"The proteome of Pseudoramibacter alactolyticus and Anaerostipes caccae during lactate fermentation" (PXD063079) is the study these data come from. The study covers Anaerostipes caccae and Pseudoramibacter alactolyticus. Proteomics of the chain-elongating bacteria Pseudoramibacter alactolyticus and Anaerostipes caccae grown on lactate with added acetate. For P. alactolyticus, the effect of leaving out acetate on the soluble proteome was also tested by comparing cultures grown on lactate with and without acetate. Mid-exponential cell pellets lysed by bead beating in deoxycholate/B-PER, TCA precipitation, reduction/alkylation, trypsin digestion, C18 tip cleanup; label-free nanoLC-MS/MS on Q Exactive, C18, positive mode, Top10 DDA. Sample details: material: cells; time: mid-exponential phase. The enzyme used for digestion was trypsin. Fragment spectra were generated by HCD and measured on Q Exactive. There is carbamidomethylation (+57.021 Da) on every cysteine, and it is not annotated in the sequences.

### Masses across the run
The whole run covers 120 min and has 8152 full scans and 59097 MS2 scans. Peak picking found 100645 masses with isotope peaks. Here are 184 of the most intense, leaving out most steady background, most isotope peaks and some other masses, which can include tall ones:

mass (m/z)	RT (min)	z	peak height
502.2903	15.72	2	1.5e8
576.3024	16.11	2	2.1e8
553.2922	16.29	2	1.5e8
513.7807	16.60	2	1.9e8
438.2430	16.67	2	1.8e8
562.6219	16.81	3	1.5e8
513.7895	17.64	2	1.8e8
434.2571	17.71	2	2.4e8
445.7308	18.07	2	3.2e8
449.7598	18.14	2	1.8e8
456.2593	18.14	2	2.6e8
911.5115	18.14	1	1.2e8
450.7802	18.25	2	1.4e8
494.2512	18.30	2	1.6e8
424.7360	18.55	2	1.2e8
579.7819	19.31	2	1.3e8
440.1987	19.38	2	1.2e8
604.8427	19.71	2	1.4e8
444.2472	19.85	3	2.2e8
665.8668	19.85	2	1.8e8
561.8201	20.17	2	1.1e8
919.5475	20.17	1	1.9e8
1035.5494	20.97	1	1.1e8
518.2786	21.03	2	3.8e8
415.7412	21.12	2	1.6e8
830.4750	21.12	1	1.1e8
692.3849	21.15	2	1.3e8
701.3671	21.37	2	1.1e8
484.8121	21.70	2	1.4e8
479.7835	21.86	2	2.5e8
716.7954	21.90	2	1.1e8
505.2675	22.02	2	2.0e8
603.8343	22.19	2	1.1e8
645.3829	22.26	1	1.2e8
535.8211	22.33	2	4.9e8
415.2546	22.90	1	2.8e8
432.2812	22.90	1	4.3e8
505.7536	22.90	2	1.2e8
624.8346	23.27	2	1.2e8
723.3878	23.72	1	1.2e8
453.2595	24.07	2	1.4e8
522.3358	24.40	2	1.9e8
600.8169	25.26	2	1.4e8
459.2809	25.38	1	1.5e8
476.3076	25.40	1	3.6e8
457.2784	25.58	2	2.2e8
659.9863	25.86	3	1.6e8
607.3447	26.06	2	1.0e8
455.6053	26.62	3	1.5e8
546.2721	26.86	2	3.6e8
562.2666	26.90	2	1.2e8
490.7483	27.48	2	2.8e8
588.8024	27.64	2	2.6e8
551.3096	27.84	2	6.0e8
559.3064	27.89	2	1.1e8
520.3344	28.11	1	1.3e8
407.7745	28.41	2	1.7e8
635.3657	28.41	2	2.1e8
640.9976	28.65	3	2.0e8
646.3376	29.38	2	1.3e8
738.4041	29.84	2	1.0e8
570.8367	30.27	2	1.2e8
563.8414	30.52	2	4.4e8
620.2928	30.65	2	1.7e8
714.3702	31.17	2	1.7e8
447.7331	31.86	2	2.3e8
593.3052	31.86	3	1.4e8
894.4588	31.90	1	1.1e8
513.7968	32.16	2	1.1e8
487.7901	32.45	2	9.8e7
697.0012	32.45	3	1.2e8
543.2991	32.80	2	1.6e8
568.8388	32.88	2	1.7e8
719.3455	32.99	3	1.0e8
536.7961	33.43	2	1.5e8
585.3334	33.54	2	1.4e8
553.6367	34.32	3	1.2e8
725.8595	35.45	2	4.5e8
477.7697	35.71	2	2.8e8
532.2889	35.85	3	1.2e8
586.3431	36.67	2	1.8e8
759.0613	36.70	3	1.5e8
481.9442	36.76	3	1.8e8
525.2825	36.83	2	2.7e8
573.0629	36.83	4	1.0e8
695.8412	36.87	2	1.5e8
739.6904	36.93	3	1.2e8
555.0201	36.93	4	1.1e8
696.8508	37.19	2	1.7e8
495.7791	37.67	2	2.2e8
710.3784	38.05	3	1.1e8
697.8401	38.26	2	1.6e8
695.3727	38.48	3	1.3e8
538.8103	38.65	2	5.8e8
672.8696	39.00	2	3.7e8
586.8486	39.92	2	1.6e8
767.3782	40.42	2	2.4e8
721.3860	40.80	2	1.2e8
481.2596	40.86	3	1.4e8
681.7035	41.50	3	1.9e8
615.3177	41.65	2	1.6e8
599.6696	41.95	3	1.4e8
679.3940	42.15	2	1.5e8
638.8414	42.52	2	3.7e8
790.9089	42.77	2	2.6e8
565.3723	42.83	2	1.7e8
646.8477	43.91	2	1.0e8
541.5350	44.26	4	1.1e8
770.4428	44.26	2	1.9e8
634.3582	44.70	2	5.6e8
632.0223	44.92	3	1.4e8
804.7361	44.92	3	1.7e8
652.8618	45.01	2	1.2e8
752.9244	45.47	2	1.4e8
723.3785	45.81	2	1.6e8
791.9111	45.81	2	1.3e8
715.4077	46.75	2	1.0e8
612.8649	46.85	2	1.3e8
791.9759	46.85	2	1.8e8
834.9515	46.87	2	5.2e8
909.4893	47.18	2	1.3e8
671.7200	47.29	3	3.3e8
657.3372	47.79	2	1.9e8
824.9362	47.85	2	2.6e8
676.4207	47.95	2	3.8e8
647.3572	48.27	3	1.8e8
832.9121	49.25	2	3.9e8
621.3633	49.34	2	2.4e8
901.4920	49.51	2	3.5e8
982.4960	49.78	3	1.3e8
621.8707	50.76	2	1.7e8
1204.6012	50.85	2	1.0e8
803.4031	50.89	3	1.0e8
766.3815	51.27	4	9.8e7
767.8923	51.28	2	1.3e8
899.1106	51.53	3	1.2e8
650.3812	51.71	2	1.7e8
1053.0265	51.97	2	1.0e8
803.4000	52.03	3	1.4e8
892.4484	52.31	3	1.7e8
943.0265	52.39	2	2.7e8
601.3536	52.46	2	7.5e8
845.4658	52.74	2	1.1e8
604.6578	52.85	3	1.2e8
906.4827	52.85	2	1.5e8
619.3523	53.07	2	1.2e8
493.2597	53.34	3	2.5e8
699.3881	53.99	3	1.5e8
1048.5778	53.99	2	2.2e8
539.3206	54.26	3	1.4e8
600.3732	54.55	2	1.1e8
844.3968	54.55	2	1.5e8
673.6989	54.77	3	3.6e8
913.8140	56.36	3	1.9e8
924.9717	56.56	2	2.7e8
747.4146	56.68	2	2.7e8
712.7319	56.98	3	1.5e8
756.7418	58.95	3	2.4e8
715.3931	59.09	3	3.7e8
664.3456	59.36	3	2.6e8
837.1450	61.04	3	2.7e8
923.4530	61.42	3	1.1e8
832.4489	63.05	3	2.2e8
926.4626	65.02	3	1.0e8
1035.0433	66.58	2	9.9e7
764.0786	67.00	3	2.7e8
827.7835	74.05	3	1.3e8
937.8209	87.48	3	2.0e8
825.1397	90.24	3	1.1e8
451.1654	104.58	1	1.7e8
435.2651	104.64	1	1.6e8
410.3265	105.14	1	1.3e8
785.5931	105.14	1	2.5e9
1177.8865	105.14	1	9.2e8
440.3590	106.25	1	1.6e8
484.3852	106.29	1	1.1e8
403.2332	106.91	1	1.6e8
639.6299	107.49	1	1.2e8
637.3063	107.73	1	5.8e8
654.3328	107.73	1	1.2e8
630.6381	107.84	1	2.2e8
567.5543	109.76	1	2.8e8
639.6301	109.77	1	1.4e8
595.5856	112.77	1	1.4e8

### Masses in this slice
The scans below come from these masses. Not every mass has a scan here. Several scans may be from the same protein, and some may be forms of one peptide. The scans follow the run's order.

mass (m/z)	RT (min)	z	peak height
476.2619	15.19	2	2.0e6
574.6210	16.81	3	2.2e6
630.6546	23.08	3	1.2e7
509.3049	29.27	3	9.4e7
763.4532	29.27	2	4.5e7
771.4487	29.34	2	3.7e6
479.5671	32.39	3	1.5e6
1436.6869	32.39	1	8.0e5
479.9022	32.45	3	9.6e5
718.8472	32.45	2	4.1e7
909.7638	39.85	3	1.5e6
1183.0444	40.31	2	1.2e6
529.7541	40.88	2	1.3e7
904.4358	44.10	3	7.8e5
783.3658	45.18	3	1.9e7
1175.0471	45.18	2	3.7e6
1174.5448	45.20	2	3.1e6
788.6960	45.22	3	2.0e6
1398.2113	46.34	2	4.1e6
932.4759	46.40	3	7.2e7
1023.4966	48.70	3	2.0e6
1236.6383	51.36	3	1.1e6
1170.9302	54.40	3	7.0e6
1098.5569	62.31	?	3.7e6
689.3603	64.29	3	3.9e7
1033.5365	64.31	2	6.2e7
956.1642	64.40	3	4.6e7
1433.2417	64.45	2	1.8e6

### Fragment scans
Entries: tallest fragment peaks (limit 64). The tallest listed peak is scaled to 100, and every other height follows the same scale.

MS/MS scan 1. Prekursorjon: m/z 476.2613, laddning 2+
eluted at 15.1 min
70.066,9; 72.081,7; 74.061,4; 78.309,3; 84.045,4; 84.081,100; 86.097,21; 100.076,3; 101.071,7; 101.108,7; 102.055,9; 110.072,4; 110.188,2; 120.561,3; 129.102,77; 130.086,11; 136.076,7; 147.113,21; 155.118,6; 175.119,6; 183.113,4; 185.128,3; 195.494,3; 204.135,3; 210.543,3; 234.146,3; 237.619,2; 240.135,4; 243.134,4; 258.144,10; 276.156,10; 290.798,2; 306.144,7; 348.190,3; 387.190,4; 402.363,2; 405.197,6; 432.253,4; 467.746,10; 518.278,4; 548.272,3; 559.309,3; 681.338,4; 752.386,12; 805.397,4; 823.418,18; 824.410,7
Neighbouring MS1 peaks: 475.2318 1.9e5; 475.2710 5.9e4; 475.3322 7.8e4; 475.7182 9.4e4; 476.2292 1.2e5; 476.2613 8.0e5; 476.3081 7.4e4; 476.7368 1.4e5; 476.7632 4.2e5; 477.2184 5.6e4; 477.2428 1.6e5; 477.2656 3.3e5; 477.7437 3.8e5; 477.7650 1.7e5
Interpretation: KAAYLEEK
Match confidence: 0.99
Protein: Phosphoenolpyruvate-protein phosphotransferase (ptsP, B0MJA7, Anaerostipes caccae)
Annotation: 147.113 is y1 | 276.156 is y2 | 405.197 is y3 | 518.278 is y4 | 681.338 is y5 | 752.386 is y6 | 823.418 is y7 | 805.397 is b7 | 129.102 is y1-H2O | 130.086 is y1-NH3 | 258.144 is y2-H2O | 387.190 is y3-H2O | 183.113 is b2-NH3 | 101.108 is a1 | 467.746 is p-NH3²⁺ | 306.144 is int. AAY | 348.190 is int. AYL | 84.045 is imm E-H2O | 84.081 is imm K-NH3 | 86.097 is imm L/I | 102.055 is imm E | 136.076 is imm Y

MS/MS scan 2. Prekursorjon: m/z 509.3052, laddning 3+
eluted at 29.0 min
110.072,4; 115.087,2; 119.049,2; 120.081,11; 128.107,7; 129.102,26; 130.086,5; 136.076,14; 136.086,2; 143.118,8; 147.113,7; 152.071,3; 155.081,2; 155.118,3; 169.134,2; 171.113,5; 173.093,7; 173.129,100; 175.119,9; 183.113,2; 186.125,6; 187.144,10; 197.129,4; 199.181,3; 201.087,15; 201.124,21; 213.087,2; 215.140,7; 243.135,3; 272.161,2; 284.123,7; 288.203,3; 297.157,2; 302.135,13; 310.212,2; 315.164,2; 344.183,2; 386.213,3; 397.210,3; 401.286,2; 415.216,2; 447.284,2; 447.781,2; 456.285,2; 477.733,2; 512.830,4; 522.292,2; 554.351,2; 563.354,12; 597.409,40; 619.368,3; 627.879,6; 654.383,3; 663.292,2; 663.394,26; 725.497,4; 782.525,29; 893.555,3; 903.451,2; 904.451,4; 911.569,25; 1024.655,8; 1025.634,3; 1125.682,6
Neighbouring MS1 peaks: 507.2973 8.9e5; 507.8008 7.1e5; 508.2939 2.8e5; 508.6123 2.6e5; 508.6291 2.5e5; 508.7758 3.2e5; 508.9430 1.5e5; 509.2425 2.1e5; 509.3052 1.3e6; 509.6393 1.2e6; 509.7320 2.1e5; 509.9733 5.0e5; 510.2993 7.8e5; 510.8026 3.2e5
Interpretation: TVAETLEGKPVIIR
Match confidence: 0.99
Protein: Phosphoenolpyruvate-protein phosphotransferase (ptsP, B0MJA7, Anaerostipes caccae)
Annotation: 175.119 is y1 | 288.203 is y2 | 401.286 is y3 | 597.409 is y5 | 725.497 is y6 | 782.525 is y7 | 911.569 is y8 | 456.285 is y8²⁺ | 1024.655 is y9 | 512.830 is y9²⁺ | 563.354 is y10²⁺ | 627.879 is y11²⁺ | 663.394 is y12²⁺ | 201.124 is b2 | 272.161 is b3 | 893.555 is y8-H2O | 447.284 is y8-H2O²⁺ | 554.351 is y10-H2O²⁺ | 619.368 is y11-NH3²⁺ | 654.383 is y12-H2O²⁺ | 183.113 is b2-H2O | 173.129 is a2 | 143.118 is int. VA-CO | 169.134 is int. PV-CO | 171.113 is int. VA | 173.093 is int. AE-CO | 186.125 is int. GK | 187.144 is int. TL-CO | 197.129 is int. PV | 201.087 is int. AE | 215.140 is int. TL | 243.135 is int. LE | 284.123 is int. AET-H2O | 297.157 is int. EGK-H2O | 302.135 is int. AET | 310.212 is int. PVI | 315.164 is int. EGK | 344.183 is int. ETL | 415.216 is int. AETL

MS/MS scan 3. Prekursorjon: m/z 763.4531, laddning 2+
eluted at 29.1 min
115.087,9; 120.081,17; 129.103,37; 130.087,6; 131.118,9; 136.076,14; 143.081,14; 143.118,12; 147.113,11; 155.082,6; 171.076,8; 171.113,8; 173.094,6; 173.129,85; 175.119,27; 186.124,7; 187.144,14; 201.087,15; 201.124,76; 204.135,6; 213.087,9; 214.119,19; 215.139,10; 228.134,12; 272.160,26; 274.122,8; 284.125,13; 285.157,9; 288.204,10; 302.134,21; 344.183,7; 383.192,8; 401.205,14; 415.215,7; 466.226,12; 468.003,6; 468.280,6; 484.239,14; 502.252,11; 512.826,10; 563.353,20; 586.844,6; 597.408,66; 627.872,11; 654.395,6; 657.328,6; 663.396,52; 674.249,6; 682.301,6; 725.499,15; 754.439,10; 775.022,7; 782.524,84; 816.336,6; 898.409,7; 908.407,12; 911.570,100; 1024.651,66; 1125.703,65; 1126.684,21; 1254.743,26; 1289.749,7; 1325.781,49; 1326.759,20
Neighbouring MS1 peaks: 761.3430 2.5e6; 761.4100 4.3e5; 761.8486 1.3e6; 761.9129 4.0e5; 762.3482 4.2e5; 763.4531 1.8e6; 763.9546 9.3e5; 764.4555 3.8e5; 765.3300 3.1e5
The same neutral mass as scan 2, in a different charge state and at about the same time. Recurring here: scan 2's y6, y7, y8, y9, y9²⁺, y10²⁺, y11²⁺ and y12²⁺.
Interpretation: TVAETLEGKPVIIR
Match confidence: 0.99
Protein: Phosphoenolpyruvate-protein phosphotransferase (ptsP, B0MJA7, Anaerostipes caccae)
Annotation: 175.119 is y1 | 288.204 is y2 | 597.408 is y5 | 725.499 is y6 | 782.524 is y7 | 911.570 is y8 | 1024.651 is y9 | 512.826 is y9²⁺ | 1125.703 is y10 | 563.353 is y10²⁺ | 1254.743 is y11 | 627.872 is y11²⁺ | 1325.781 is y12 | 663.396 is y12²⁺ | 201.124 is b2 | 272.160 is b3 | 401.205 is b4 | 502.252 is b5 | 654.395 is y12-H2O²⁺ | 383.192 is b4-H2O | 484.239 is b5-H2O | 173.129 is a2 | 754.439 is p-H2O²⁺ | 143.118 is int. VA-CO | 171.113 is int. VA | 173.094 is int. AE-CO | 186.124 is int. GK | 187.144 is int. TL-CO | 201.087 is int. AE | 215.139 is int. TL | 284.125 is int. AET-H2O | 302.134 is int. AET | 344.183 is int. ETL

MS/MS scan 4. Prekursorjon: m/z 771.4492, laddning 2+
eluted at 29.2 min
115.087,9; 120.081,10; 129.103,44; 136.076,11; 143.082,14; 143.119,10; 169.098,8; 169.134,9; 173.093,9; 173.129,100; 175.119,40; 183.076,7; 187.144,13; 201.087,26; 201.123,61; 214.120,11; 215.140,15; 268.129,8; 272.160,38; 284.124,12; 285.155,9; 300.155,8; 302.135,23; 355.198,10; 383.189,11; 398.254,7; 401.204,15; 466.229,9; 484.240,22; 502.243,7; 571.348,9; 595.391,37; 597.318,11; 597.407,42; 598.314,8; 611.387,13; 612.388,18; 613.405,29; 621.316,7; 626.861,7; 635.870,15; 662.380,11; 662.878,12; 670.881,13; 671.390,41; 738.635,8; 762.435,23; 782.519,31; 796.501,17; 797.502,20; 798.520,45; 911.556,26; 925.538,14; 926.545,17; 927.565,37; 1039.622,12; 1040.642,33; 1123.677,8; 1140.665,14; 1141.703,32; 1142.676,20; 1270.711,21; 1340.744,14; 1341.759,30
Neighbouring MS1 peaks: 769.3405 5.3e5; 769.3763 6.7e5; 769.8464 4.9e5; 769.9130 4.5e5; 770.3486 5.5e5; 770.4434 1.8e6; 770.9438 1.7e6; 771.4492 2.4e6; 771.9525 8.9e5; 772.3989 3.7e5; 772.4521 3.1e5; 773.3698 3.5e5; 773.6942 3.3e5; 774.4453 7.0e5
Compared with scan 2, the neutral mass is about 15.99 Da heavier. Recurring here: scan 2's b2, b3 and y1. Moved by the same mass, divided by the ion's charge: scan 2's y5 to 613.405, y7 to 798.520, y8 to 927.565, y9 to 1040.642, y10²⁺ to 571.348.
Interpretation: TVAETLEGKP[Oxidation]VIIR
Match confidence: 0.65
Protein: Phosphoenolpyruvate-protein phosphotransferase (ptsP, B0MJA7, Anaerostipes caccae), if the peptide is right
Annotation: 175.119 is y1 | 613.405 is y5 | 798.520 is y7 | 927.565 is y8 | 1040.642 is y9 | 1141.703 is y10 | 571.348 is y10²⁺ | 635.870 is y11²⁺ | 1341.759 is y12 | 671.390 is y12²⁺ | 201.123 is b2 | 272.160 is b3 | 401.204 is b4 | 502.243 is b5 | 1123.677 is y10-H2O | 626.861 is y11-H2O²⁺ | 662.380 is y12-H2O²⁺ | 662.878 is y12-NH3²⁺ | 383.189 is b4-H2O | 484.240 is b5-H2O | 597.318 is b6-H2O | 173.129 is a2 | 762.435 is p-H2O²⁺ | 173.093 is int. AE-CO | 183.076 is int. AE-H2O | 187.144 is int. TL-CO | 201.087 is int. AE | 215.140 is int. TL | 284.124 is int. AET-H2O | 300.155 is int. VAE | 302.135 is int. AET

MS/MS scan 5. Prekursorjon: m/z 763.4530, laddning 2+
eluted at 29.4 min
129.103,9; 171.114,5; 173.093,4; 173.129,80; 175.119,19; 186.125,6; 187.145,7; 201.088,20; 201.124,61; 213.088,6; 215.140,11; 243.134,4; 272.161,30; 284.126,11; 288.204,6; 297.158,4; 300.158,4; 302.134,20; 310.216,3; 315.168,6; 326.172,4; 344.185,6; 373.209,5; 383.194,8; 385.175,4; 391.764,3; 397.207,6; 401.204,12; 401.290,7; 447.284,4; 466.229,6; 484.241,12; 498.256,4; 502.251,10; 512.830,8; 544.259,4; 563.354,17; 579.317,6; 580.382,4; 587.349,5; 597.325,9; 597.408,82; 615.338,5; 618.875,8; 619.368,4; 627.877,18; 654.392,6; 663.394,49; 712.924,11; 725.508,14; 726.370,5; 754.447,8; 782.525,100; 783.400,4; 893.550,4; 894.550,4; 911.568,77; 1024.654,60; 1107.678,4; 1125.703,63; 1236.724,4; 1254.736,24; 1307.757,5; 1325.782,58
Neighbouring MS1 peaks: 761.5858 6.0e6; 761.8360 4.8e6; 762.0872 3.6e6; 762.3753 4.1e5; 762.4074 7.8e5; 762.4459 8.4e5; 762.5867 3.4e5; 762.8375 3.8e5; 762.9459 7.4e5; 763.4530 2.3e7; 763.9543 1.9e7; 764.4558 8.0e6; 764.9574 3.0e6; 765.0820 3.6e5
The same precursor as scan 3 and at about the same time. Shared peaks include scan 3's y9, y9²⁺, y10, y10²⁺, y11, y11²⁺, y12 and y12²⁺.
Interpretation: TVAETLEGKPVIIR
Match confidence: 0.99
Protein: Phosphoenolpyruvate-protein phosphotransferase (ptsP, B0MJA7, Anaerostipes caccae)
Annotation: 175.119 is y1 | 288.204 is y2 | 401.290 is y3 | 597.408 is y5 | 725.508 is y6 | 782.525 is y7 | 391.764 is y7²⁺ | 911.568 is y8 | 1024.654 is y9 | 512.830 is y9²⁺ | 1125.703 is y10 | 563.354 is y10²⁺ | 1254.736 is y11 | 627.877 is y11²⁺ | 1325.782 is y12 | 663.394 is y12²⁺ | 712.924 is y13²⁺ | 201.124 is b2 | 272.161 is b3 | 401.204 is b4 | 502.251 is b5 | 615.338 is b6 | 580.382 is y5-NH3 | 893.550 is y8-H2O | 894.550 is y8-NH3 | 447.284 is y8-H2O²⁺ | 1236.724 is y11-H2O | 618.875 is y11-H2O²⁺ | 619.368 is y11-NH3²⁺ | 654.392 is y12-H2O²⁺ | 383.194 is b4-H2O | 484.241 is b5-H2O | 597.325 is b6-H2O | 726.370 is b7-H2O | 173.129 is a2 | 373.209 is a4 | 754.447 is p-H2O²⁺ | 171.114 is int. VA | 173.093 is int. AE-CO | 186.125 is int. GK | 187.145 is int. TL-CO | 201.088 is int. AE | 215.140 is int. TL | 243.134 is int. LE | 284.126 is int. AET-H2O | 297.158 is int. EGK-H2O | 300.158 is int. VAE | 302.134 is int. AET | 315.168 is int. EGK | 326.172 is int. ETL-H2O | 344.185 is int. ETL

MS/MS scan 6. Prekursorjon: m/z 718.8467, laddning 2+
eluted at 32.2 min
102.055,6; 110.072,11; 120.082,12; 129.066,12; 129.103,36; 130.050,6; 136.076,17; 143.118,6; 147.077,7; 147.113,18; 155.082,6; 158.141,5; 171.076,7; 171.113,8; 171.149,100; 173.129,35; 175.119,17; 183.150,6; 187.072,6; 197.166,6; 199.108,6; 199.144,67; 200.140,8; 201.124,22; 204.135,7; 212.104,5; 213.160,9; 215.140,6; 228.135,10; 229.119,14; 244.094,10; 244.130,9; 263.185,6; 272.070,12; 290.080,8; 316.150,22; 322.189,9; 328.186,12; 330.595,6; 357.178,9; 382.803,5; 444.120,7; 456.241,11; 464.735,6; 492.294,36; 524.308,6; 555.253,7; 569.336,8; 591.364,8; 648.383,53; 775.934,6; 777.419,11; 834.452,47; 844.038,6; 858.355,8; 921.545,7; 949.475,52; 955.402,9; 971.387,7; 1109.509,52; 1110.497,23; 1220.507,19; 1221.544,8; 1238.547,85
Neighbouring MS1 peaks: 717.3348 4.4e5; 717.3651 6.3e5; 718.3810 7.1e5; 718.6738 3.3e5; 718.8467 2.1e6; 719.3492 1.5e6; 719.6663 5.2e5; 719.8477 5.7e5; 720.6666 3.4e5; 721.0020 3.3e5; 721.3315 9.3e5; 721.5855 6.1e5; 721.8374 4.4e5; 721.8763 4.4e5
Interpretation: VVECDGEGVGLFR
Match confidence: 0.99
Protein: Phosphoenolpyruvate-protein phosphotransferase (ptsP, B0MJA7, Anaerostipes caccae)
Annotation: 175.119 is y1 | 322.189 is y2 | 492.294 is y4 | 591.364 is y5 | 648.383 is y6 | 777.419 is y7 | 834.452 is y8 | 949.475 is y9 | 1109.509 is y10 | 555.253 is y10²⁺ | 1238.547 is y11 | 199.144 is b2 | 328.186 is b3 | 171.149 is a2 | 143.118 is int. GL-CO | 171.113 is int. GL | 187.072 is int. GE | 201.124 is int. VE-CO | 229.119 is int. VE | 244.094 is int. GEG | 272.070 is int. EC-H2O | 290.080 is int. EC | 102.055 is imm E | 120.082 is imm F

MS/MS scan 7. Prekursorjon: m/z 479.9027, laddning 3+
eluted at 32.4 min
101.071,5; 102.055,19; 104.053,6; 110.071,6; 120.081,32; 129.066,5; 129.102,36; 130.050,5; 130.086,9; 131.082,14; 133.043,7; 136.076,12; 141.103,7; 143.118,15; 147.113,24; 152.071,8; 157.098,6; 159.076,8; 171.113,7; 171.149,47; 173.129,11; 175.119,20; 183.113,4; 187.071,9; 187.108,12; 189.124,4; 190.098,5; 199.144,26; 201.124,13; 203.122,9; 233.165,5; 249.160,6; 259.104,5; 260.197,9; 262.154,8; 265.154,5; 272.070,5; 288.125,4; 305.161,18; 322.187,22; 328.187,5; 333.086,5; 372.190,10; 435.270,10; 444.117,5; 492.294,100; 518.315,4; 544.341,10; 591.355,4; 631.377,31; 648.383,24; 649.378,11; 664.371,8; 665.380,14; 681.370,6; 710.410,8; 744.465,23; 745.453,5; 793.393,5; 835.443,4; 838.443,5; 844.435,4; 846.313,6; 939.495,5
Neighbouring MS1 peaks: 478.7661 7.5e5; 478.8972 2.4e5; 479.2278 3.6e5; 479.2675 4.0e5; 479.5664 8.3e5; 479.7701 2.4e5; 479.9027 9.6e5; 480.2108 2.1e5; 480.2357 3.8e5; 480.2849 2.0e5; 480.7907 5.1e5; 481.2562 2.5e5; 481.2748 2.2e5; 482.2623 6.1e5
Interpretation: VVECDGEGVGLFR at M+1
Match confidence: 0.99
Protein: Phosphoenolpyruvate-protein phosphotransferase (ptsP, B0MJA7, Anaerostipes caccae)
Annotation: 175.119 is y1 | 322.187 is y2 | 435.270 is y3 | 492.294 is y4 | 591.355 is y5 | 648.383 is y6 | 199.144 is b2 | 328.187 is b3 | 305.161 is y2-NH3 | 171.149 is a2 | 333.086 is int. CDG | 102.055 is imm E | 120.081 is imm F | 133.043 is imm C(cam)

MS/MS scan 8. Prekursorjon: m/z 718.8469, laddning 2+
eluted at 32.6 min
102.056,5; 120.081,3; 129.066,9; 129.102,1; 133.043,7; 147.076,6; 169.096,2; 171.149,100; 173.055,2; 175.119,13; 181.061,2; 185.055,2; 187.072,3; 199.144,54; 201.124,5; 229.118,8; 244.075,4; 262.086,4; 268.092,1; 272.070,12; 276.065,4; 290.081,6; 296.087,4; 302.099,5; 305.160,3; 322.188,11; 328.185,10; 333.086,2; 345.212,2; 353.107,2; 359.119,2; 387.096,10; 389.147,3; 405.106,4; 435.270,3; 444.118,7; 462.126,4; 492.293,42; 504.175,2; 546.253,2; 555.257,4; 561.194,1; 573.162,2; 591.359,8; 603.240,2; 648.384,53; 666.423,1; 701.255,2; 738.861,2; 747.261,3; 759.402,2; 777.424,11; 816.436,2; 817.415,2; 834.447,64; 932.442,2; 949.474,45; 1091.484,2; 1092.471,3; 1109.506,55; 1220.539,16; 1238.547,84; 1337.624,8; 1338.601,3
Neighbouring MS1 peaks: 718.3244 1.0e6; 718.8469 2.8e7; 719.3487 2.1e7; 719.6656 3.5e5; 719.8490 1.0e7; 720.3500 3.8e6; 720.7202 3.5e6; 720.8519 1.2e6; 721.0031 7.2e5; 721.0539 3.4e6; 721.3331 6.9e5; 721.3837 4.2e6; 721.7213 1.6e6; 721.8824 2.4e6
Same precursor as scan 6 and at about the same time. Recurring here: that scan's y5, y6, y7, y8, y9, y10, y10²⁺ and y11.
Interpretation: VVECDGEGVGLFR
Match confidence: 0.99
Protein: Phosphoenolpyruvate-protein phosphotransferase (ptsP, B0MJA7, Anaerostipes caccae)
Annotation: 175.119 is y1 | 322.188 is y2 | 435.270 is y3 | 492.293 is y4 | 591.359 is y5 | 648.384 is y6 | 777.424 is y7 | 834.447 is y8 | 949.474 is y9 | 1109.506 is y10 | 555.257 is y10²⁺ | 1238.547 is y11 | 1337.624 is y12 | 199.144 is b2 | 328.185 is b3 | 603.240 is b5 | 305.160 is y2-NH3 | 816.436 is y8-H2O | 817.415 is y8-NH3 | 932.442 is y9-NH3 | 1092.471 is y10-NH3 | 546.253 is y10-H2O²⁺ | 1220.539 is y11-H2O | 171.149 is a2 | 173.055 is int. DG | 187.072 is int. GE | 201.124 is int. VE-CO | 229.118 is int. VE | 262.086 is int. EC-CO | 272.070 is int. EC-H2O | 276.065 is int. CD | 290.081 is int. EC | 302.099 is int. DGE | 333.086 is int. CDG | 359.119 is int. DGEG | 387.096 is int. ECD-H2O | 389.147 is int. VEC | 405.106 is int. ECD | 462.126 is int. ECDG | 504.175 is int. VECD | 102.056 is imm E | 120.081 is imm F | 133.043 is imm C(cam)

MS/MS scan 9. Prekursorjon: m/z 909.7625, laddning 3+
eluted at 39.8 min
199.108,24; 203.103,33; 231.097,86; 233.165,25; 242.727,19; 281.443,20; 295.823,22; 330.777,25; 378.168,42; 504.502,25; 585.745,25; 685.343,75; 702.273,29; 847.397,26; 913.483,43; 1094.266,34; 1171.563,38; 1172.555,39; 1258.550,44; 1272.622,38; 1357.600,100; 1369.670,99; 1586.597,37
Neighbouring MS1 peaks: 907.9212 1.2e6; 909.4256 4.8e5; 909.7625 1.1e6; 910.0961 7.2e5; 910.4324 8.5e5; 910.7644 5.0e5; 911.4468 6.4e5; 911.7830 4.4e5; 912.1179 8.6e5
Interpretation: TEFLFM[Oxidation]DRDSVPTEEEQFKAYK at M+1
Match confidence: 0.90
Protein: Phosphoenolpyruvate-protein phosphotransferase (ptsP, B0MJA7, Anaerostipes caccae)
Annotation: 913.483 is y7 | 1171.563 is y9 | 1272.622 is y10 | 1369.670 is y11 | 685.343 is y11²⁺ | 231.097 is b2 | 378.168 is b3 | 1258.550 is b10 | 1357.600 is b11 | 203.103 is a2 | 199.108 is int. PT

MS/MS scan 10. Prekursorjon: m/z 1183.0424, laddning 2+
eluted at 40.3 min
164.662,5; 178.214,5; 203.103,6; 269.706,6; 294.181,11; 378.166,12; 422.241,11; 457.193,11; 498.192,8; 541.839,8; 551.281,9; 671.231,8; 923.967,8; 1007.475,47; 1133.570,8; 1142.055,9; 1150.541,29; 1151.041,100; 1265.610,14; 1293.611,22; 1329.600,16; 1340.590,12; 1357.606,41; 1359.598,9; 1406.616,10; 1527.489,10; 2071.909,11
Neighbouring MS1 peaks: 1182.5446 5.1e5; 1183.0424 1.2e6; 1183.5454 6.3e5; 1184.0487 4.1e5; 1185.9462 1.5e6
Interpretation: TEFLFM[Oxidation]DRDSVPTEEEQFK at M+1
Match confidence: 0.90
Protein: Phosphoenolpyruvate-protein phosphotransferase (ptsP, B0MJA7, Anaerostipes caccae)
Annotation: 294.181 is y2 | 422.241 is y3 | 551.281 is y4 | 1007.475 is y8 | 378.166 is b3 | 1357.606 is b11 | 1293.611 is b11-CH4SO | 1340.590 is b11-NH3 | 203.103 is a2 | 1150.541 is p-CH4SO²⁺ | 457.193 is int. PTEE | 1151.041 is p-CH4SO²⁺+i

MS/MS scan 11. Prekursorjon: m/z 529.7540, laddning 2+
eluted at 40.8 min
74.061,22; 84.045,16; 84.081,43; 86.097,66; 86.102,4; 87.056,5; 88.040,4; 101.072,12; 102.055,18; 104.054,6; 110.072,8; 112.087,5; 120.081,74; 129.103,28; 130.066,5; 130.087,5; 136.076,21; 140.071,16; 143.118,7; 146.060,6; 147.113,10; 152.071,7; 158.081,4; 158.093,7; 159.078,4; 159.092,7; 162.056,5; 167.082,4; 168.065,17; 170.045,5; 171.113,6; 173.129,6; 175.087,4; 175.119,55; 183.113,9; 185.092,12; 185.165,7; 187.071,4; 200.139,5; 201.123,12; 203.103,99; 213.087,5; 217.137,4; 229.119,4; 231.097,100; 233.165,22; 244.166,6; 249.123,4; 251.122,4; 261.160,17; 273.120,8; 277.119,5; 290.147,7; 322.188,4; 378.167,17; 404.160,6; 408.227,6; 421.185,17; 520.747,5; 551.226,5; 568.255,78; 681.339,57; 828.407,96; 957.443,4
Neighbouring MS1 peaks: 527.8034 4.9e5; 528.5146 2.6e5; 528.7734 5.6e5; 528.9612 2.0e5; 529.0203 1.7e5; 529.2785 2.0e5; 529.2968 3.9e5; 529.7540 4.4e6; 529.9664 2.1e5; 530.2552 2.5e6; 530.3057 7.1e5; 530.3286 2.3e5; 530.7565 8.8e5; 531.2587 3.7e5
Interpretation: TEFLFMDR
Match confidence: 0.99
Protein: Phosphoenolpyruvate-protein phosphotransferase (ptsP, B0MJA7, Anaerostipes caccae)
Annotation: 175.119 is y1 | 290.147 is y2 | 421.185 is y3 | 568.255 is y4 | 681.339 is y5 | 828.407 is y6 | 957.443 is y7 | 231.097 is b2 | 378.167 is b3 | 158.093 is y1-NH3 | 273.120 is y2-NH3 | 404.160 is y3-NH3 | 551.226 is y4-NH3 | 213.087 is b2-H2O | 74.061 is a1 | 203.103 is a2 | 520.747 is p-H2O²⁺ | 233.165 is int. FL-CO | 249.123 is int. EF-CO | 261.160 is int. FL | 277.119 is int. EF | 408.227 is int. FLF | 84.045 is imm E-H2O | 86.097 is imm L/I | 88.040 is imm D | 102.055 is imm E | 104.054 is imm M | 112.087 is imm R-NH3 | 120.081 is imm F

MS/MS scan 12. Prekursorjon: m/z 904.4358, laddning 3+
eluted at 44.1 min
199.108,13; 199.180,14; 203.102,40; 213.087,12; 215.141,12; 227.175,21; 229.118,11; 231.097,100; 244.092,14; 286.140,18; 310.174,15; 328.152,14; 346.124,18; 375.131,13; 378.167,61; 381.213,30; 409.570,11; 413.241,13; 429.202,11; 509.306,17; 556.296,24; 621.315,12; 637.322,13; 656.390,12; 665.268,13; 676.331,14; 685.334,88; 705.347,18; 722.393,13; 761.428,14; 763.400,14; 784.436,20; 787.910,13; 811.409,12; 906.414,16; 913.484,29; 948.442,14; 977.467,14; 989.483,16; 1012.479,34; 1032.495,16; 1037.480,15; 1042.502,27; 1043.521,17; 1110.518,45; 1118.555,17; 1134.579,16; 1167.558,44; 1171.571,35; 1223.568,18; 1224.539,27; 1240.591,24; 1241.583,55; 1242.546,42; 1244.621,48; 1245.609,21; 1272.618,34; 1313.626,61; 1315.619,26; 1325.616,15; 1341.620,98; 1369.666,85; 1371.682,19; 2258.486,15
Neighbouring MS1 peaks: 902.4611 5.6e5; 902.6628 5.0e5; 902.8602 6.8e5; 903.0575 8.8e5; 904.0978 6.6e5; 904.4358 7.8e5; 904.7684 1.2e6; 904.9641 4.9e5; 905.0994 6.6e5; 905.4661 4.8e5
Interpretation: TEFLFMDRDSVPTEEEQFKAYK at M+1
Match confidence: 0.99
Protein: Phosphoenolpyruvate-protein phosphotransferase (ptsP, B0MJA7, Anaerostipes caccae)
Annotation: 310.174 is y2 | 381.213 is y3 | 509.306 is y4 | 784.436 is y6 | 913.484 is y7 | 1171.571 is y9 | 1272.618 is y10 | 1369.666 is y11 | 685.334 is y11²⁺ | 1110.518 is y18²⁺ | 1240.591 is y20²⁺ | 231.097 is b2 | 378.167 is b3 | 1242.546 is b10 | 1341.620 is b11 | 676.331 is y11-H2O²⁺ | 213.087 is b2-H2O | 1224.539 is b10-H2O | 203.102 is a2 | 1313.626 is a11 | 199.108 is int. PT | 328.152 is int. PTE

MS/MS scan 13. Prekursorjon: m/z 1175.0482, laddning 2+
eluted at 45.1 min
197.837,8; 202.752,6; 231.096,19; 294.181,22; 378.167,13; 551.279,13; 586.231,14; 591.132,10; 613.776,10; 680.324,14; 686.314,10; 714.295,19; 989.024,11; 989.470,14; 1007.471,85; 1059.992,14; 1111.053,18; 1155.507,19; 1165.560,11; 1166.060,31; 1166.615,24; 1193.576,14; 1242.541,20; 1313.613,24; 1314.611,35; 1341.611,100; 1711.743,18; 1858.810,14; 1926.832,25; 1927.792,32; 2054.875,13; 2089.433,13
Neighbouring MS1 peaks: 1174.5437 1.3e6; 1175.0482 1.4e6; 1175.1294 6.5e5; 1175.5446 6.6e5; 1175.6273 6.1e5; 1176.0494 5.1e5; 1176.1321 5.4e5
Interpretation: TEFLFMDRDSVPTEEEQFK at M+1
Match confidence: 0.99
Protein: Phosphoenolpyruvate-protein phosphotransferase (ptsP, B0MJA7, Anaerostipes caccae)
Annotation: 294.181 is y2 | 551.279 is y4 | 680.324 is y5 | 1007.471 is y8 | 1193.576 is y10 | 231.096 is b2 | 378.167 is b3 | 1155.507 is b9 | 1242.541 is b10 | 1341.611 is b11 | 1926.832 is b16 | 2054.875 is b17 | 1313.613 is a11 | 586.231 is int. PTEEE | 714.295 is int. PTEEEQ | 1314.611 is a11+i

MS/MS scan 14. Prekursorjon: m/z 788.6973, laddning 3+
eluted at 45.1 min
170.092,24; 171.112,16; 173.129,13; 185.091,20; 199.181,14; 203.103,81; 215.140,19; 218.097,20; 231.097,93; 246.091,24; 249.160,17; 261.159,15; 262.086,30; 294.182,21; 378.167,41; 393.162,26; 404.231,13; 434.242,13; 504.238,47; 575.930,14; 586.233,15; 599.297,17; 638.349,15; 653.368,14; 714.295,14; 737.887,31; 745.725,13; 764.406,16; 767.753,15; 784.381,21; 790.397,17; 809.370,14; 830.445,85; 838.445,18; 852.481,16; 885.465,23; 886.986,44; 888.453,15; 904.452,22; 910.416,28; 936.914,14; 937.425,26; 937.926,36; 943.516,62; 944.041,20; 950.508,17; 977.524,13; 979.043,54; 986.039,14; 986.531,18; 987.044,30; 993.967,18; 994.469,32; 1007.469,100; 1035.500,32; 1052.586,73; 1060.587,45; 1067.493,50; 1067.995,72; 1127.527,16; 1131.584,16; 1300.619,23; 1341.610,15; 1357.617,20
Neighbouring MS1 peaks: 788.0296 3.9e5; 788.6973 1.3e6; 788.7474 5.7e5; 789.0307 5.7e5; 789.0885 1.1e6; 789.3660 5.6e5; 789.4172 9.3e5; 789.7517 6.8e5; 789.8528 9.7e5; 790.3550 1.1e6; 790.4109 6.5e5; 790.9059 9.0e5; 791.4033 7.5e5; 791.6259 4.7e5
Interpretation: TEFLFM[Oxidation]DRDSVPTEEEQFK
Match confidence: 0.90
Protein: Phosphoenolpyruvate-protein phosphotransferase (ptsP, B0MJA7, Anaerostipes caccae)
Annotation: 294.182 is y2 | 809.370 is y6 | 910.416 is y7 | 1007.469 is y8 | 504.238 is y8²⁺ | 937.425 is y15²⁺ | 993.967 is y16²⁺ | 1067.493 is y17²⁺ | 231.097 is b2 | 378.167 is b3 | 1357.617 is b11 | 404.231 is y3-H2O | 1035.500 is y17-CH4SO²⁺ | 203.103 is a2 | 586.233 is int. PTEEE | 714.295 is int. PTEEEQ | 937.926 is y15²⁺+i | 994.469 is y16²⁺+i | 1067.995 is y17²⁺+i

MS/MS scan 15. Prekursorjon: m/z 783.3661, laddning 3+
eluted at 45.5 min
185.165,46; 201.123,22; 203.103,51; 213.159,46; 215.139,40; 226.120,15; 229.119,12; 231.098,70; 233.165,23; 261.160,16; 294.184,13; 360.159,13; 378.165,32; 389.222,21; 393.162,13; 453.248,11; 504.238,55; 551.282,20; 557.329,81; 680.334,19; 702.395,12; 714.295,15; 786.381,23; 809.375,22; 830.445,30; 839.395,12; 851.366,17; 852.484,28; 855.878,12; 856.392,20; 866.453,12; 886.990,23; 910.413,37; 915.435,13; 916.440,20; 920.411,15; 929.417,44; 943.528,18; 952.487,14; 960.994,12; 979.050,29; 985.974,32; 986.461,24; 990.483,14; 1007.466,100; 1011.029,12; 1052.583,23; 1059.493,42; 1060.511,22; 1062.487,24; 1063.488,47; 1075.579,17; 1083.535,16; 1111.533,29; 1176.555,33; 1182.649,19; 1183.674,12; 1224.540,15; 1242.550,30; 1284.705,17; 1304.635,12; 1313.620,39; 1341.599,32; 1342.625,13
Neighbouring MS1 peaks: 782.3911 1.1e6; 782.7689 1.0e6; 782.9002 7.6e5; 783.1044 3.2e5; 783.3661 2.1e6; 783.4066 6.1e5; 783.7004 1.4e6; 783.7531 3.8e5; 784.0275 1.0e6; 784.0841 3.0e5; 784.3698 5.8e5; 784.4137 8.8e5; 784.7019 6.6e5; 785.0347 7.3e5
Relative to scan 14, the neutral mass is about 15.99 Da lighter. Shared peaks include scan 14's b2, b3, y2, y6, y7, y8 and y8²⁺. Moved by the same mass, divided by the ion's charge: scan 14's b11 to 1341.599, y15²⁺ to 929.417, y16²⁺ to 985.974, y17²⁺ to 1059.493.
Interpretation: TEFLFMDRDSVPTEEEQFK
Match confidence: 0.99
Protein: Phosphoenolpyruvate-protein phosphotransferase (ptsP, B0MJA7, Anaerostipes caccae)
Annotation: 294.184 is y2 | 551.282 is y4 | 680.334 is y5 | 809.375 is y6 | 910.413 is y7 | 1007.466 is y8 | 504.238 is y8²⁺ | 855.878 is y14²⁺ | 929.417 is y15²⁺ | 985.974 is y16²⁺ | 1059.493 is y17²⁺ | 231.098 is b2 | 378.165 is b3 | 1242.550 is b10 | 1341.599 is b11 | 1176.555 is y10-NH3 | 920.411 is y15-H2O²⁺ | 360.159 is b3-H2O | 1224.540 is b10-H2O | 203.103 is a2 | 1313.620 is a11 | 233.165 is int. FL-CO | 261.160 is int. FL | 714.295 is int. PTEEEQ

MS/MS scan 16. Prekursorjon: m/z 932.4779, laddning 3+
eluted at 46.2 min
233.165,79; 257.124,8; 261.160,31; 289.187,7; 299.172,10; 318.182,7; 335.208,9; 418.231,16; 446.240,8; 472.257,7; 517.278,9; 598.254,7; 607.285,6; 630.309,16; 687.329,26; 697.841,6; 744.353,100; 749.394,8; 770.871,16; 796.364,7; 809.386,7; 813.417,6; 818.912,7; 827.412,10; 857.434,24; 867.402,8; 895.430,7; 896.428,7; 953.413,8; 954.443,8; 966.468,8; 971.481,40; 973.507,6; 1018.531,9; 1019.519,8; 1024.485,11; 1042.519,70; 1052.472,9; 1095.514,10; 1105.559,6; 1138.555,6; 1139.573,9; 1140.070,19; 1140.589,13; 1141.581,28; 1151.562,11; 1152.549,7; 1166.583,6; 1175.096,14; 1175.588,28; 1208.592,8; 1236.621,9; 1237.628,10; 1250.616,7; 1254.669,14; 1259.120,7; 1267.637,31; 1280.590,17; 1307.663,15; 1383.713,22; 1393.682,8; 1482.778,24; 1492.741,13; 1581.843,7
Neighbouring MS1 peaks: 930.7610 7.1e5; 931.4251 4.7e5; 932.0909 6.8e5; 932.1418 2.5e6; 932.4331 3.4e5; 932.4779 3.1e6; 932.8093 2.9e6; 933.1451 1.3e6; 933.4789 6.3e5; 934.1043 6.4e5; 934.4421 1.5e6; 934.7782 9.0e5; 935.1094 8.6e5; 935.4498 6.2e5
Interpretation: FIGQASQTADGHVVELVANIGGPDEAAK at M+1
Match confidence: 0.99
Protein: Phosphoenolpyruvate-protein phosphotransferase (ptsP, B0MJA7, Anaerostipes caccae)
Annotation: 289.187 is y3 | 418.231 is y4 | 630.309 is y6 | 687.329 is y7 | 744.353 is y8 | 857.434 is y9 | 971.481 is y10 | 1042.519 is y11 | 1141.581 is y12 | 1254.669 is y13 | 1383.713 is y14 | 1482.778 is y15 | 1581.843 is y16 | 1139.573 is y23²⁺ | 1175.096 is y24²⁺ | 1267.637 is y26²⁺ | 261.160 is b2 | 318.182 is b3 | 446.240 is b4 | 517.278 is b5 | 607.285 is b12²⁺ | 770.871 is b15²⁺ | 827.412 is b16²⁺ | 954.443 is y10-NH3 | 1237.628 is y13-NH3 | 1166.583 is y24-NH3²⁺ | 1259.120 is y26-NH3²⁺ | 1393.682 is b14-H2O | 697.841 is b14-NH3²⁺ | 818.912 is b16-NH3²⁺ | 233.165 is a2 | 257.124 is int. GQA | 299.172 is int. IGQ | 1140.070 is y23²⁺+i

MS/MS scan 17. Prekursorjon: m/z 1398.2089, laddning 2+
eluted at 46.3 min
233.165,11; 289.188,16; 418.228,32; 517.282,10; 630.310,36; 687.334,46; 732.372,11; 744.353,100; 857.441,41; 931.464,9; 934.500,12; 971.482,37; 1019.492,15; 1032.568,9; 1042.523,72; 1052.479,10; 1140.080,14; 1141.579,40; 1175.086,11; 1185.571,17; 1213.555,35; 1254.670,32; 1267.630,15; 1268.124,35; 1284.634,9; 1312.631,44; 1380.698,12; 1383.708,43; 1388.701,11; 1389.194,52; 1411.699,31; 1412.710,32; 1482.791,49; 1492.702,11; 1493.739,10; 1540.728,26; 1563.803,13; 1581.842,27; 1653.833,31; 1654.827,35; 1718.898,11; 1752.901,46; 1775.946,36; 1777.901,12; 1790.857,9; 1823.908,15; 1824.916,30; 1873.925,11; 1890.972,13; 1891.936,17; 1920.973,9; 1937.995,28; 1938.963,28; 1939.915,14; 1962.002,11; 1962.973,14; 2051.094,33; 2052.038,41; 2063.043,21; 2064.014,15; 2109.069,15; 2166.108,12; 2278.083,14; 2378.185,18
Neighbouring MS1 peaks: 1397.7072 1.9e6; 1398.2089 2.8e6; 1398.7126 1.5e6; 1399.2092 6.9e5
Interpretation: FIGQASQTADGHVVELVANIGGPDEAAK at M+1
Match confidence: 0.99
Protein: Phosphoenolpyruvate-protein phosphotransferase (ptsP, B0MJA7, Anaerostipes caccae)
Annotation: 289.188 is y3 | 418.228 is y4 | 630.310 is y6 | 687.334 is y7 | 744.353 is y8 | 857.441 is y9 | 971.482 is y10 | 1042.523 is y11 | 1141.579 is y12 | 1254.670 is y13 | 1383.708 is y14 | 1482.791 is y15 | 1581.842 is y16 | 1718.898 is y17 | 1775.946 is y18 | 1890.972 is y19 | 1962.002 is y20 | 2063.043 is y21 | 1175.086 is y24²⁺ | 1267.630 is y26²⁺ | 517.282 is b5 | 732.372 is b7 | 1019.492 is b10 | 1213.555 is b12 | 1312.631 is b13 | 1411.699 is b14 | 1540.728 is b15 | 1653.833 is b16 | 1752.901 is b17 | 1823.908 is b18 | 1937.995 is b19 | 2051.094 is b20 | 1873.925 is y19-NH3 | 1920.973 is b19-NH3 | 233.165 is a2 | 1185.571 is a12 | 1284.634 is a13 | 1388.701 is p-H2O²⁺ | 1389.194 is p-NH3²⁺ | 1268.124 is y26²⁺+i | 1412.710 is b14+i | 1654.827 is b16+i | 1824.916 is b18+i

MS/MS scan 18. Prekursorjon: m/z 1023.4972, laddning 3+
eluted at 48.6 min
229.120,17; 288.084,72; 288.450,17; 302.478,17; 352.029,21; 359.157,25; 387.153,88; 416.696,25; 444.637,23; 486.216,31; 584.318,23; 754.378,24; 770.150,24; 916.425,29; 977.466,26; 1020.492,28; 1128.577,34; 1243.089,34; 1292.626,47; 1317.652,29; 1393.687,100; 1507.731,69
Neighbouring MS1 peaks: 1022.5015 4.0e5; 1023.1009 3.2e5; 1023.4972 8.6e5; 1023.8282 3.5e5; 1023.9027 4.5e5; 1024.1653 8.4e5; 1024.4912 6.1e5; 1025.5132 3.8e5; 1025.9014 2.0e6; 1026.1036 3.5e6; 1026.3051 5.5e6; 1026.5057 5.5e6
Interpretation: DGDVVVLDGATGEAYVNPEDSVLEDYKAK
Match confidence: 0.60
Protein: Phosphoenolpyruvate-protein phosphotransferase (ptsP, B0MJA7, Anaerostipes caccae), if the peptide is right
Annotation: 1393.687 is y12 | 1507.731 is y13 | 288.084 is b3 | 387.153 is b4 | 486.216 is b5 | 359.157 is a4 | 229.120 is int. LD

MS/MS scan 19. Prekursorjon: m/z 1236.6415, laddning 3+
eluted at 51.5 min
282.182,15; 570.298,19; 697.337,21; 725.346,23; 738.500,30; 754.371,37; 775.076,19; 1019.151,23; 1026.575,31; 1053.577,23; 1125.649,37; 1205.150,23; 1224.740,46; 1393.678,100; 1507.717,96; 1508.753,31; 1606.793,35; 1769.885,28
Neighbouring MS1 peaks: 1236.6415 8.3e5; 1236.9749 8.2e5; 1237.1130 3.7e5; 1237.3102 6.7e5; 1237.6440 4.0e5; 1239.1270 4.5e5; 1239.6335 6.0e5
Interpretation: IVSIVKDGDVVVLDGATGEAYVNPEDSVLEDYKAK
Match confidence: 0.60
Protein: Phosphoenolpyruvate-protein phosphotransferase (ptsP, B0MJA7, Anaerostipes caccae), if the peptide is right
Annotation: 1393.678 is y12 | 697.337 is y12²⁺ | 1507.717 is y13 | 754.371 is y13²⁺ | 1606.793 is y14 | 1769.885 is y15 | 1026.575 is b10 | 1125.649 is b11 | 1224.740 is b12 | 282.182 is b3-H2O

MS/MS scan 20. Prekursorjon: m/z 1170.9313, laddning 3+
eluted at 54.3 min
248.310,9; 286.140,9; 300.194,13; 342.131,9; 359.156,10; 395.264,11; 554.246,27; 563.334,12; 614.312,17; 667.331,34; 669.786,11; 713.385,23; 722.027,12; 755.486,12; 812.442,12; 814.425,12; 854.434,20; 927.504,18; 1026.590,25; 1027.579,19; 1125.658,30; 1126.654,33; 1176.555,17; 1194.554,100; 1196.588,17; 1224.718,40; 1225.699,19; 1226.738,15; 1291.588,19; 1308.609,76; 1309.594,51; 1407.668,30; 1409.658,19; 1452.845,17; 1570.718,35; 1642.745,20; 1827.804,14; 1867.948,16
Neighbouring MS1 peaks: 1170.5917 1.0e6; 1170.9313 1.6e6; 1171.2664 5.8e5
Interpretation: IVSIVKDGDVVVLDGATGEAYVNPEDSVLEDYK at M+2
Match confidence: 0.90
Protein: Phosphoenolpyruvate-protein phosphotransferase (ptsP, B0MJA7, Anaerostipes caccae)
Annotation: 554.246 is y4 | 667.331 is y5 | 1194.554 is y10 | 1308.609 is y11 | 1407.668 is y12 | 1570.718 is y13 | 1827.804 is y16 | 300.194 is b3 | 927.504 is b9 | 1026.590 is b10 | 1125.658 is b11 | 563.334 is b11²⁺ | 1224.718 is b12 | 1452.845 is b14 | 1176.555 is y10-H2O | 1291.588 is y11-NH3 | 395.264 is b4-H2O | 286.140 is int. LDG | 342.131 is int. PED | 359.156 is int. ATGE | 1126.654 is b11+i

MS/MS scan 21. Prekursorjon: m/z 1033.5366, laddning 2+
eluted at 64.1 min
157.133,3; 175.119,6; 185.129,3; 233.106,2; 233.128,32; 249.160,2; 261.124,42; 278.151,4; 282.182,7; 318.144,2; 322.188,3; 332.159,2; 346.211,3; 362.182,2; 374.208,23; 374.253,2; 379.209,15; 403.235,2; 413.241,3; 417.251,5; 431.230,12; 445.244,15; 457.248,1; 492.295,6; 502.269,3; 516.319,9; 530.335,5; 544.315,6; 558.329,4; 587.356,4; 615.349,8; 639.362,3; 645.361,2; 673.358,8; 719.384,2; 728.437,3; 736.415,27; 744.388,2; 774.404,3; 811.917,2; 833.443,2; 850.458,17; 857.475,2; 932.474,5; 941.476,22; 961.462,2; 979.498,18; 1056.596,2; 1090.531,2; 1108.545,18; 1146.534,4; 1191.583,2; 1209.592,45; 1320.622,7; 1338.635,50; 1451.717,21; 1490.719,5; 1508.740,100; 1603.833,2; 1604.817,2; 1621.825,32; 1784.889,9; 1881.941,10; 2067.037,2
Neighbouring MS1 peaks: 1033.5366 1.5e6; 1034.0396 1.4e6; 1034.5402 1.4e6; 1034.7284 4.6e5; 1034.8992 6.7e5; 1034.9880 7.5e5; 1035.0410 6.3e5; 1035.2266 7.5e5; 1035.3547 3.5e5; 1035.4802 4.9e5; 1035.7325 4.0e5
Interpretation: ALPYLGLETEENPFLGFR
Match confidence: 0.99
Protein: Phosphoenolpyruvate-protein phosphotransferase (ptsP, B0MJA7, Anaerostipes caccae)
Annotation: 175.119 is y1 | 322.188 is y2 | 379.209 is y3 | 492.295 is y4 | 639.362 is y5 | 736.415 is y6 | 850.458 is y7 | 979.498 is y8 | 1108.545 is y9 | 1209.592 is y10 | 1338.635 is y11 | 1451.717 is y12 | 1508.740 is y13 | 1621.825 is y14 | 1784.889 is y15 | 1881.941 is y16 | 941.476 is y16²⁺ | 185.129 is b2 | 282.182 is b3 | 445.244 is b4 | 558.329 is b5 | 615.349 is b6 | 728.437 is b7 | 857.475 is b8 | 362.182 is y3-NH3 | 719.384 is y6-NH3 | 1090.531 is y9-H2O | 1191.583 is y10-H2O | 1320.622 is y11-H2O | 1490.719 is y13-H2O | 932.474 is y16-H2O²⁺ | 157.133 is a2 | 417.251 is a4 | 530.335 is a5 | 587.356 is a6 | 233.128 is int. PY-CO | 261.124 is int. PY | 374.208 is int. LPY | 413.241 is int. LGLE | 431.230 is int. PYLG | 544.315 is int. PYLGL | 673.358 is int. PYLGLE

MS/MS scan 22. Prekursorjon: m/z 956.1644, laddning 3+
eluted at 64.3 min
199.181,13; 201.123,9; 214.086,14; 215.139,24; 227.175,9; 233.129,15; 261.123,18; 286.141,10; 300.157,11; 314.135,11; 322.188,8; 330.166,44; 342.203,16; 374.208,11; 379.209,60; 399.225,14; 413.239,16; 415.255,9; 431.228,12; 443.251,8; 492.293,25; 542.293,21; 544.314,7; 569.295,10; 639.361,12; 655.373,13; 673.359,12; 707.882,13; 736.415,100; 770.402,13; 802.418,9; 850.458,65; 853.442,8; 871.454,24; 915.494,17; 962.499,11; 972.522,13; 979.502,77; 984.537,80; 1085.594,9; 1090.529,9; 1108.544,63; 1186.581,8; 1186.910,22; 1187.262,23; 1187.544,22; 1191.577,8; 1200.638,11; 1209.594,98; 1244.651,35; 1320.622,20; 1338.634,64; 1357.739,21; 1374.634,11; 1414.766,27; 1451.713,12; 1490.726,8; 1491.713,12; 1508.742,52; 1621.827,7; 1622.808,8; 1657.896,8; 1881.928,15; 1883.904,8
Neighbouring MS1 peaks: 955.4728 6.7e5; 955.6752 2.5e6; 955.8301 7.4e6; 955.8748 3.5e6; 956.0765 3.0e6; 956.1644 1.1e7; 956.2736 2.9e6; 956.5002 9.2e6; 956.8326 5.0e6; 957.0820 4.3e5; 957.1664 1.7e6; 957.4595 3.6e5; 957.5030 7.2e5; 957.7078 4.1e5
Interpretation: TLDIGGDKALPYLGLETEENPFLGFR at M+1
Match confidence: 0.99
Protein: Phosphoenolpyruvate-protein phosphotransferase (ptsP, B0MJA7, Anaerostipes caccae)
Annotation: 322.188 is y2 | 379.209 is y3 | 492.293 is y4 | 639.361 is y5 | 736.415 is y6 | 850.458 is y7 | 979.502 is y8 | 1108.544 is y9 | 1209.594 is y10 | 1338.634 is y11 | 1451.713 is y12 | 1508.742 is y13 | 1621.827 is y14 | 1881.928 is y16 | 215.139 is b2 | 330.166 is b3 | 443.251 is b4 | 871.454 is b9 | 984.537 is b10 | 1244.651 is b12 | 1357.739 is b13 | 1414.766 is b14 | 707.882 is b14²⁺ | 1090.529 is y9-H2O | 1191.577 is y10-H2O | 1320.622 is y11-H2O | 1490.726 is y13-H2O | 1491.713 is y13-NH3 | 802.418 is y14-H2O²⁺ | 853.442 is b9-H2O | 415.255 is a4 | 233.129 is int. PY-CO | 261.123 is int. PY | 286.141 is int. DIG | 300.157 is int. GLE | 342.203 is int. LDI | 374.208 is int. LPY | 399.225 is int. LDIG | 413.239 is int. LGLE | 431.228 is int. PYLG | 544.314 is int. PYLGL | 673.359 is int. PYLGLE

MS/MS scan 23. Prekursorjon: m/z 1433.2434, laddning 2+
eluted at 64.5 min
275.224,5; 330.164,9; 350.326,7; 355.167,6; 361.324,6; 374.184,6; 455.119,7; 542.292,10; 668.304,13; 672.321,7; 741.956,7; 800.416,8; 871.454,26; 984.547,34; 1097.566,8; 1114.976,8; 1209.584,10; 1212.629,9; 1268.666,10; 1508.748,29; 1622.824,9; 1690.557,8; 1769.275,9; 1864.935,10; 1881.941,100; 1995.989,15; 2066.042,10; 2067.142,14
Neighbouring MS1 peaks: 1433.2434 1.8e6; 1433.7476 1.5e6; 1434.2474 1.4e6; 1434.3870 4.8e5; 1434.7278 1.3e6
Against scan 21, this peptide measures about 799.41 Da heavier. Shared peaks include that scan's y10, y13 and y16. Shifted by that mass: scan 21's b2 to 984.547 (b10 here).
Interpretation: TLDIGGDKALPYLGLETEENPFLGFR
Match confidence: 0.90
Protein: Phosphoenolpyruvate-protein phosphotransferase (ptsP, B0MJA7, Anaerostipes caccae)
Annotation: 1209.584 is y10 | 1508.748 is y13 | 1881.941 is y16 | 2066.042 is y18 | 1097.566 is y19²⁺ | 1268.666 is y23²⁺ | 330.164 is b3 | 672.321 is b7 | 800.416 is b8 | 871.454 is b9 | 984.547 is b10 | 1864.935 is y16-NH3

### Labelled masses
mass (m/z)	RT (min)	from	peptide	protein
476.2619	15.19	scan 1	KAAYLEEK	ptsP
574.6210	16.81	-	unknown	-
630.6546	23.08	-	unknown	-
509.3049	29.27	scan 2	TVAETLEGKPVIIR	ptsP
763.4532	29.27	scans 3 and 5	TVAETLEGKPVIIR	ptsP
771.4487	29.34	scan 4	TVAETLEGKP[Oxidation]VIIR (uncertain)	ptsP, if the peptide is right
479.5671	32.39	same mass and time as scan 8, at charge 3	VVECDGEGVGLFR	ptsP
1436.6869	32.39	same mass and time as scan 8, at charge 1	VVECDGEGVGLFR	ptsP
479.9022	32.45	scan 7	VVECDGEGVGLFR at M+1	ptsP
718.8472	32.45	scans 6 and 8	VVECDGEGVGLFR	ptsP
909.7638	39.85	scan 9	TEFLFM[Oxidation]DRDSVPTEEEQFKAYK at M+1	ptsP
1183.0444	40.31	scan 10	TEFLFM[Oxidation]DRDSVPTEEEQFK at M+1	ptsP
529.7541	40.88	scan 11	TEFLFMDR	ptsP
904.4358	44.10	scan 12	TEFLFMDRDSVPTEEEQFKAYK at M+1	ptsP
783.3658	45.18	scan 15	TEFLFMDRDSVPTEEEQFK	ptsP
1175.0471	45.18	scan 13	TEFLFMDRDSVPTEEEQFK at M+1	ptsP
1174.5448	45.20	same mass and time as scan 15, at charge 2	TEFLFMDRDSVPTEEEQFK	ptsP
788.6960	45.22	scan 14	TEFLFM[Oxidation]DRDSVPTEEEQFK	ptsP
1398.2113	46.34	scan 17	FIGQASQTADGHVVELVANIGGPDEAAK at M+1	ptsP
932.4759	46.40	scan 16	FIGQASQTADGHVVELVANIGGPDEAAK at M+1	ptsP
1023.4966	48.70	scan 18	DGDVVVLDGATGEAYVNPEDSVLEDYKAK (uncertain)	ptsP, if the peptide is right
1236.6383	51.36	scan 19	IVSIVKDGDVVVLDGATGEAYVNPEDSVLEDYKAK (uncertain)	ptsP, if the peptide is right
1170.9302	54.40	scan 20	IVSIVKDGDVVVLDGATGEAYVNPEDSVLEDYK at M+2	ptsP
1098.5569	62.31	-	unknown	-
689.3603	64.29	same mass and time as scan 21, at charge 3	ALPYLGLETEENPFLGFR	ptsP
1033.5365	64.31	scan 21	ALPYLGLETEENPFLGFR	ptsP
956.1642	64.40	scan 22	TLDIGGDKALPYLGLETEENPFLGFR at M+1	ptsP
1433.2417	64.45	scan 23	TLDIGGDKALPYLGLETEENPFLGFR	ptsP

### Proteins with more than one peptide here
- Scans 1, 2, 3, 5, 6, 7, 8, 9, 10, 11, 12, 13, 14, 15, 16, 17, 20, 21, 22 and 23: 10 peptides of Phosphoenolpyruvate-protein phosphotransferase (ptsP, B0MJA7, Anaerostipes caccae). These scans cover residues 206-238, 241-248 and 254-356 of its 569 residues. Scans 4, 18 and 19 may belong here too.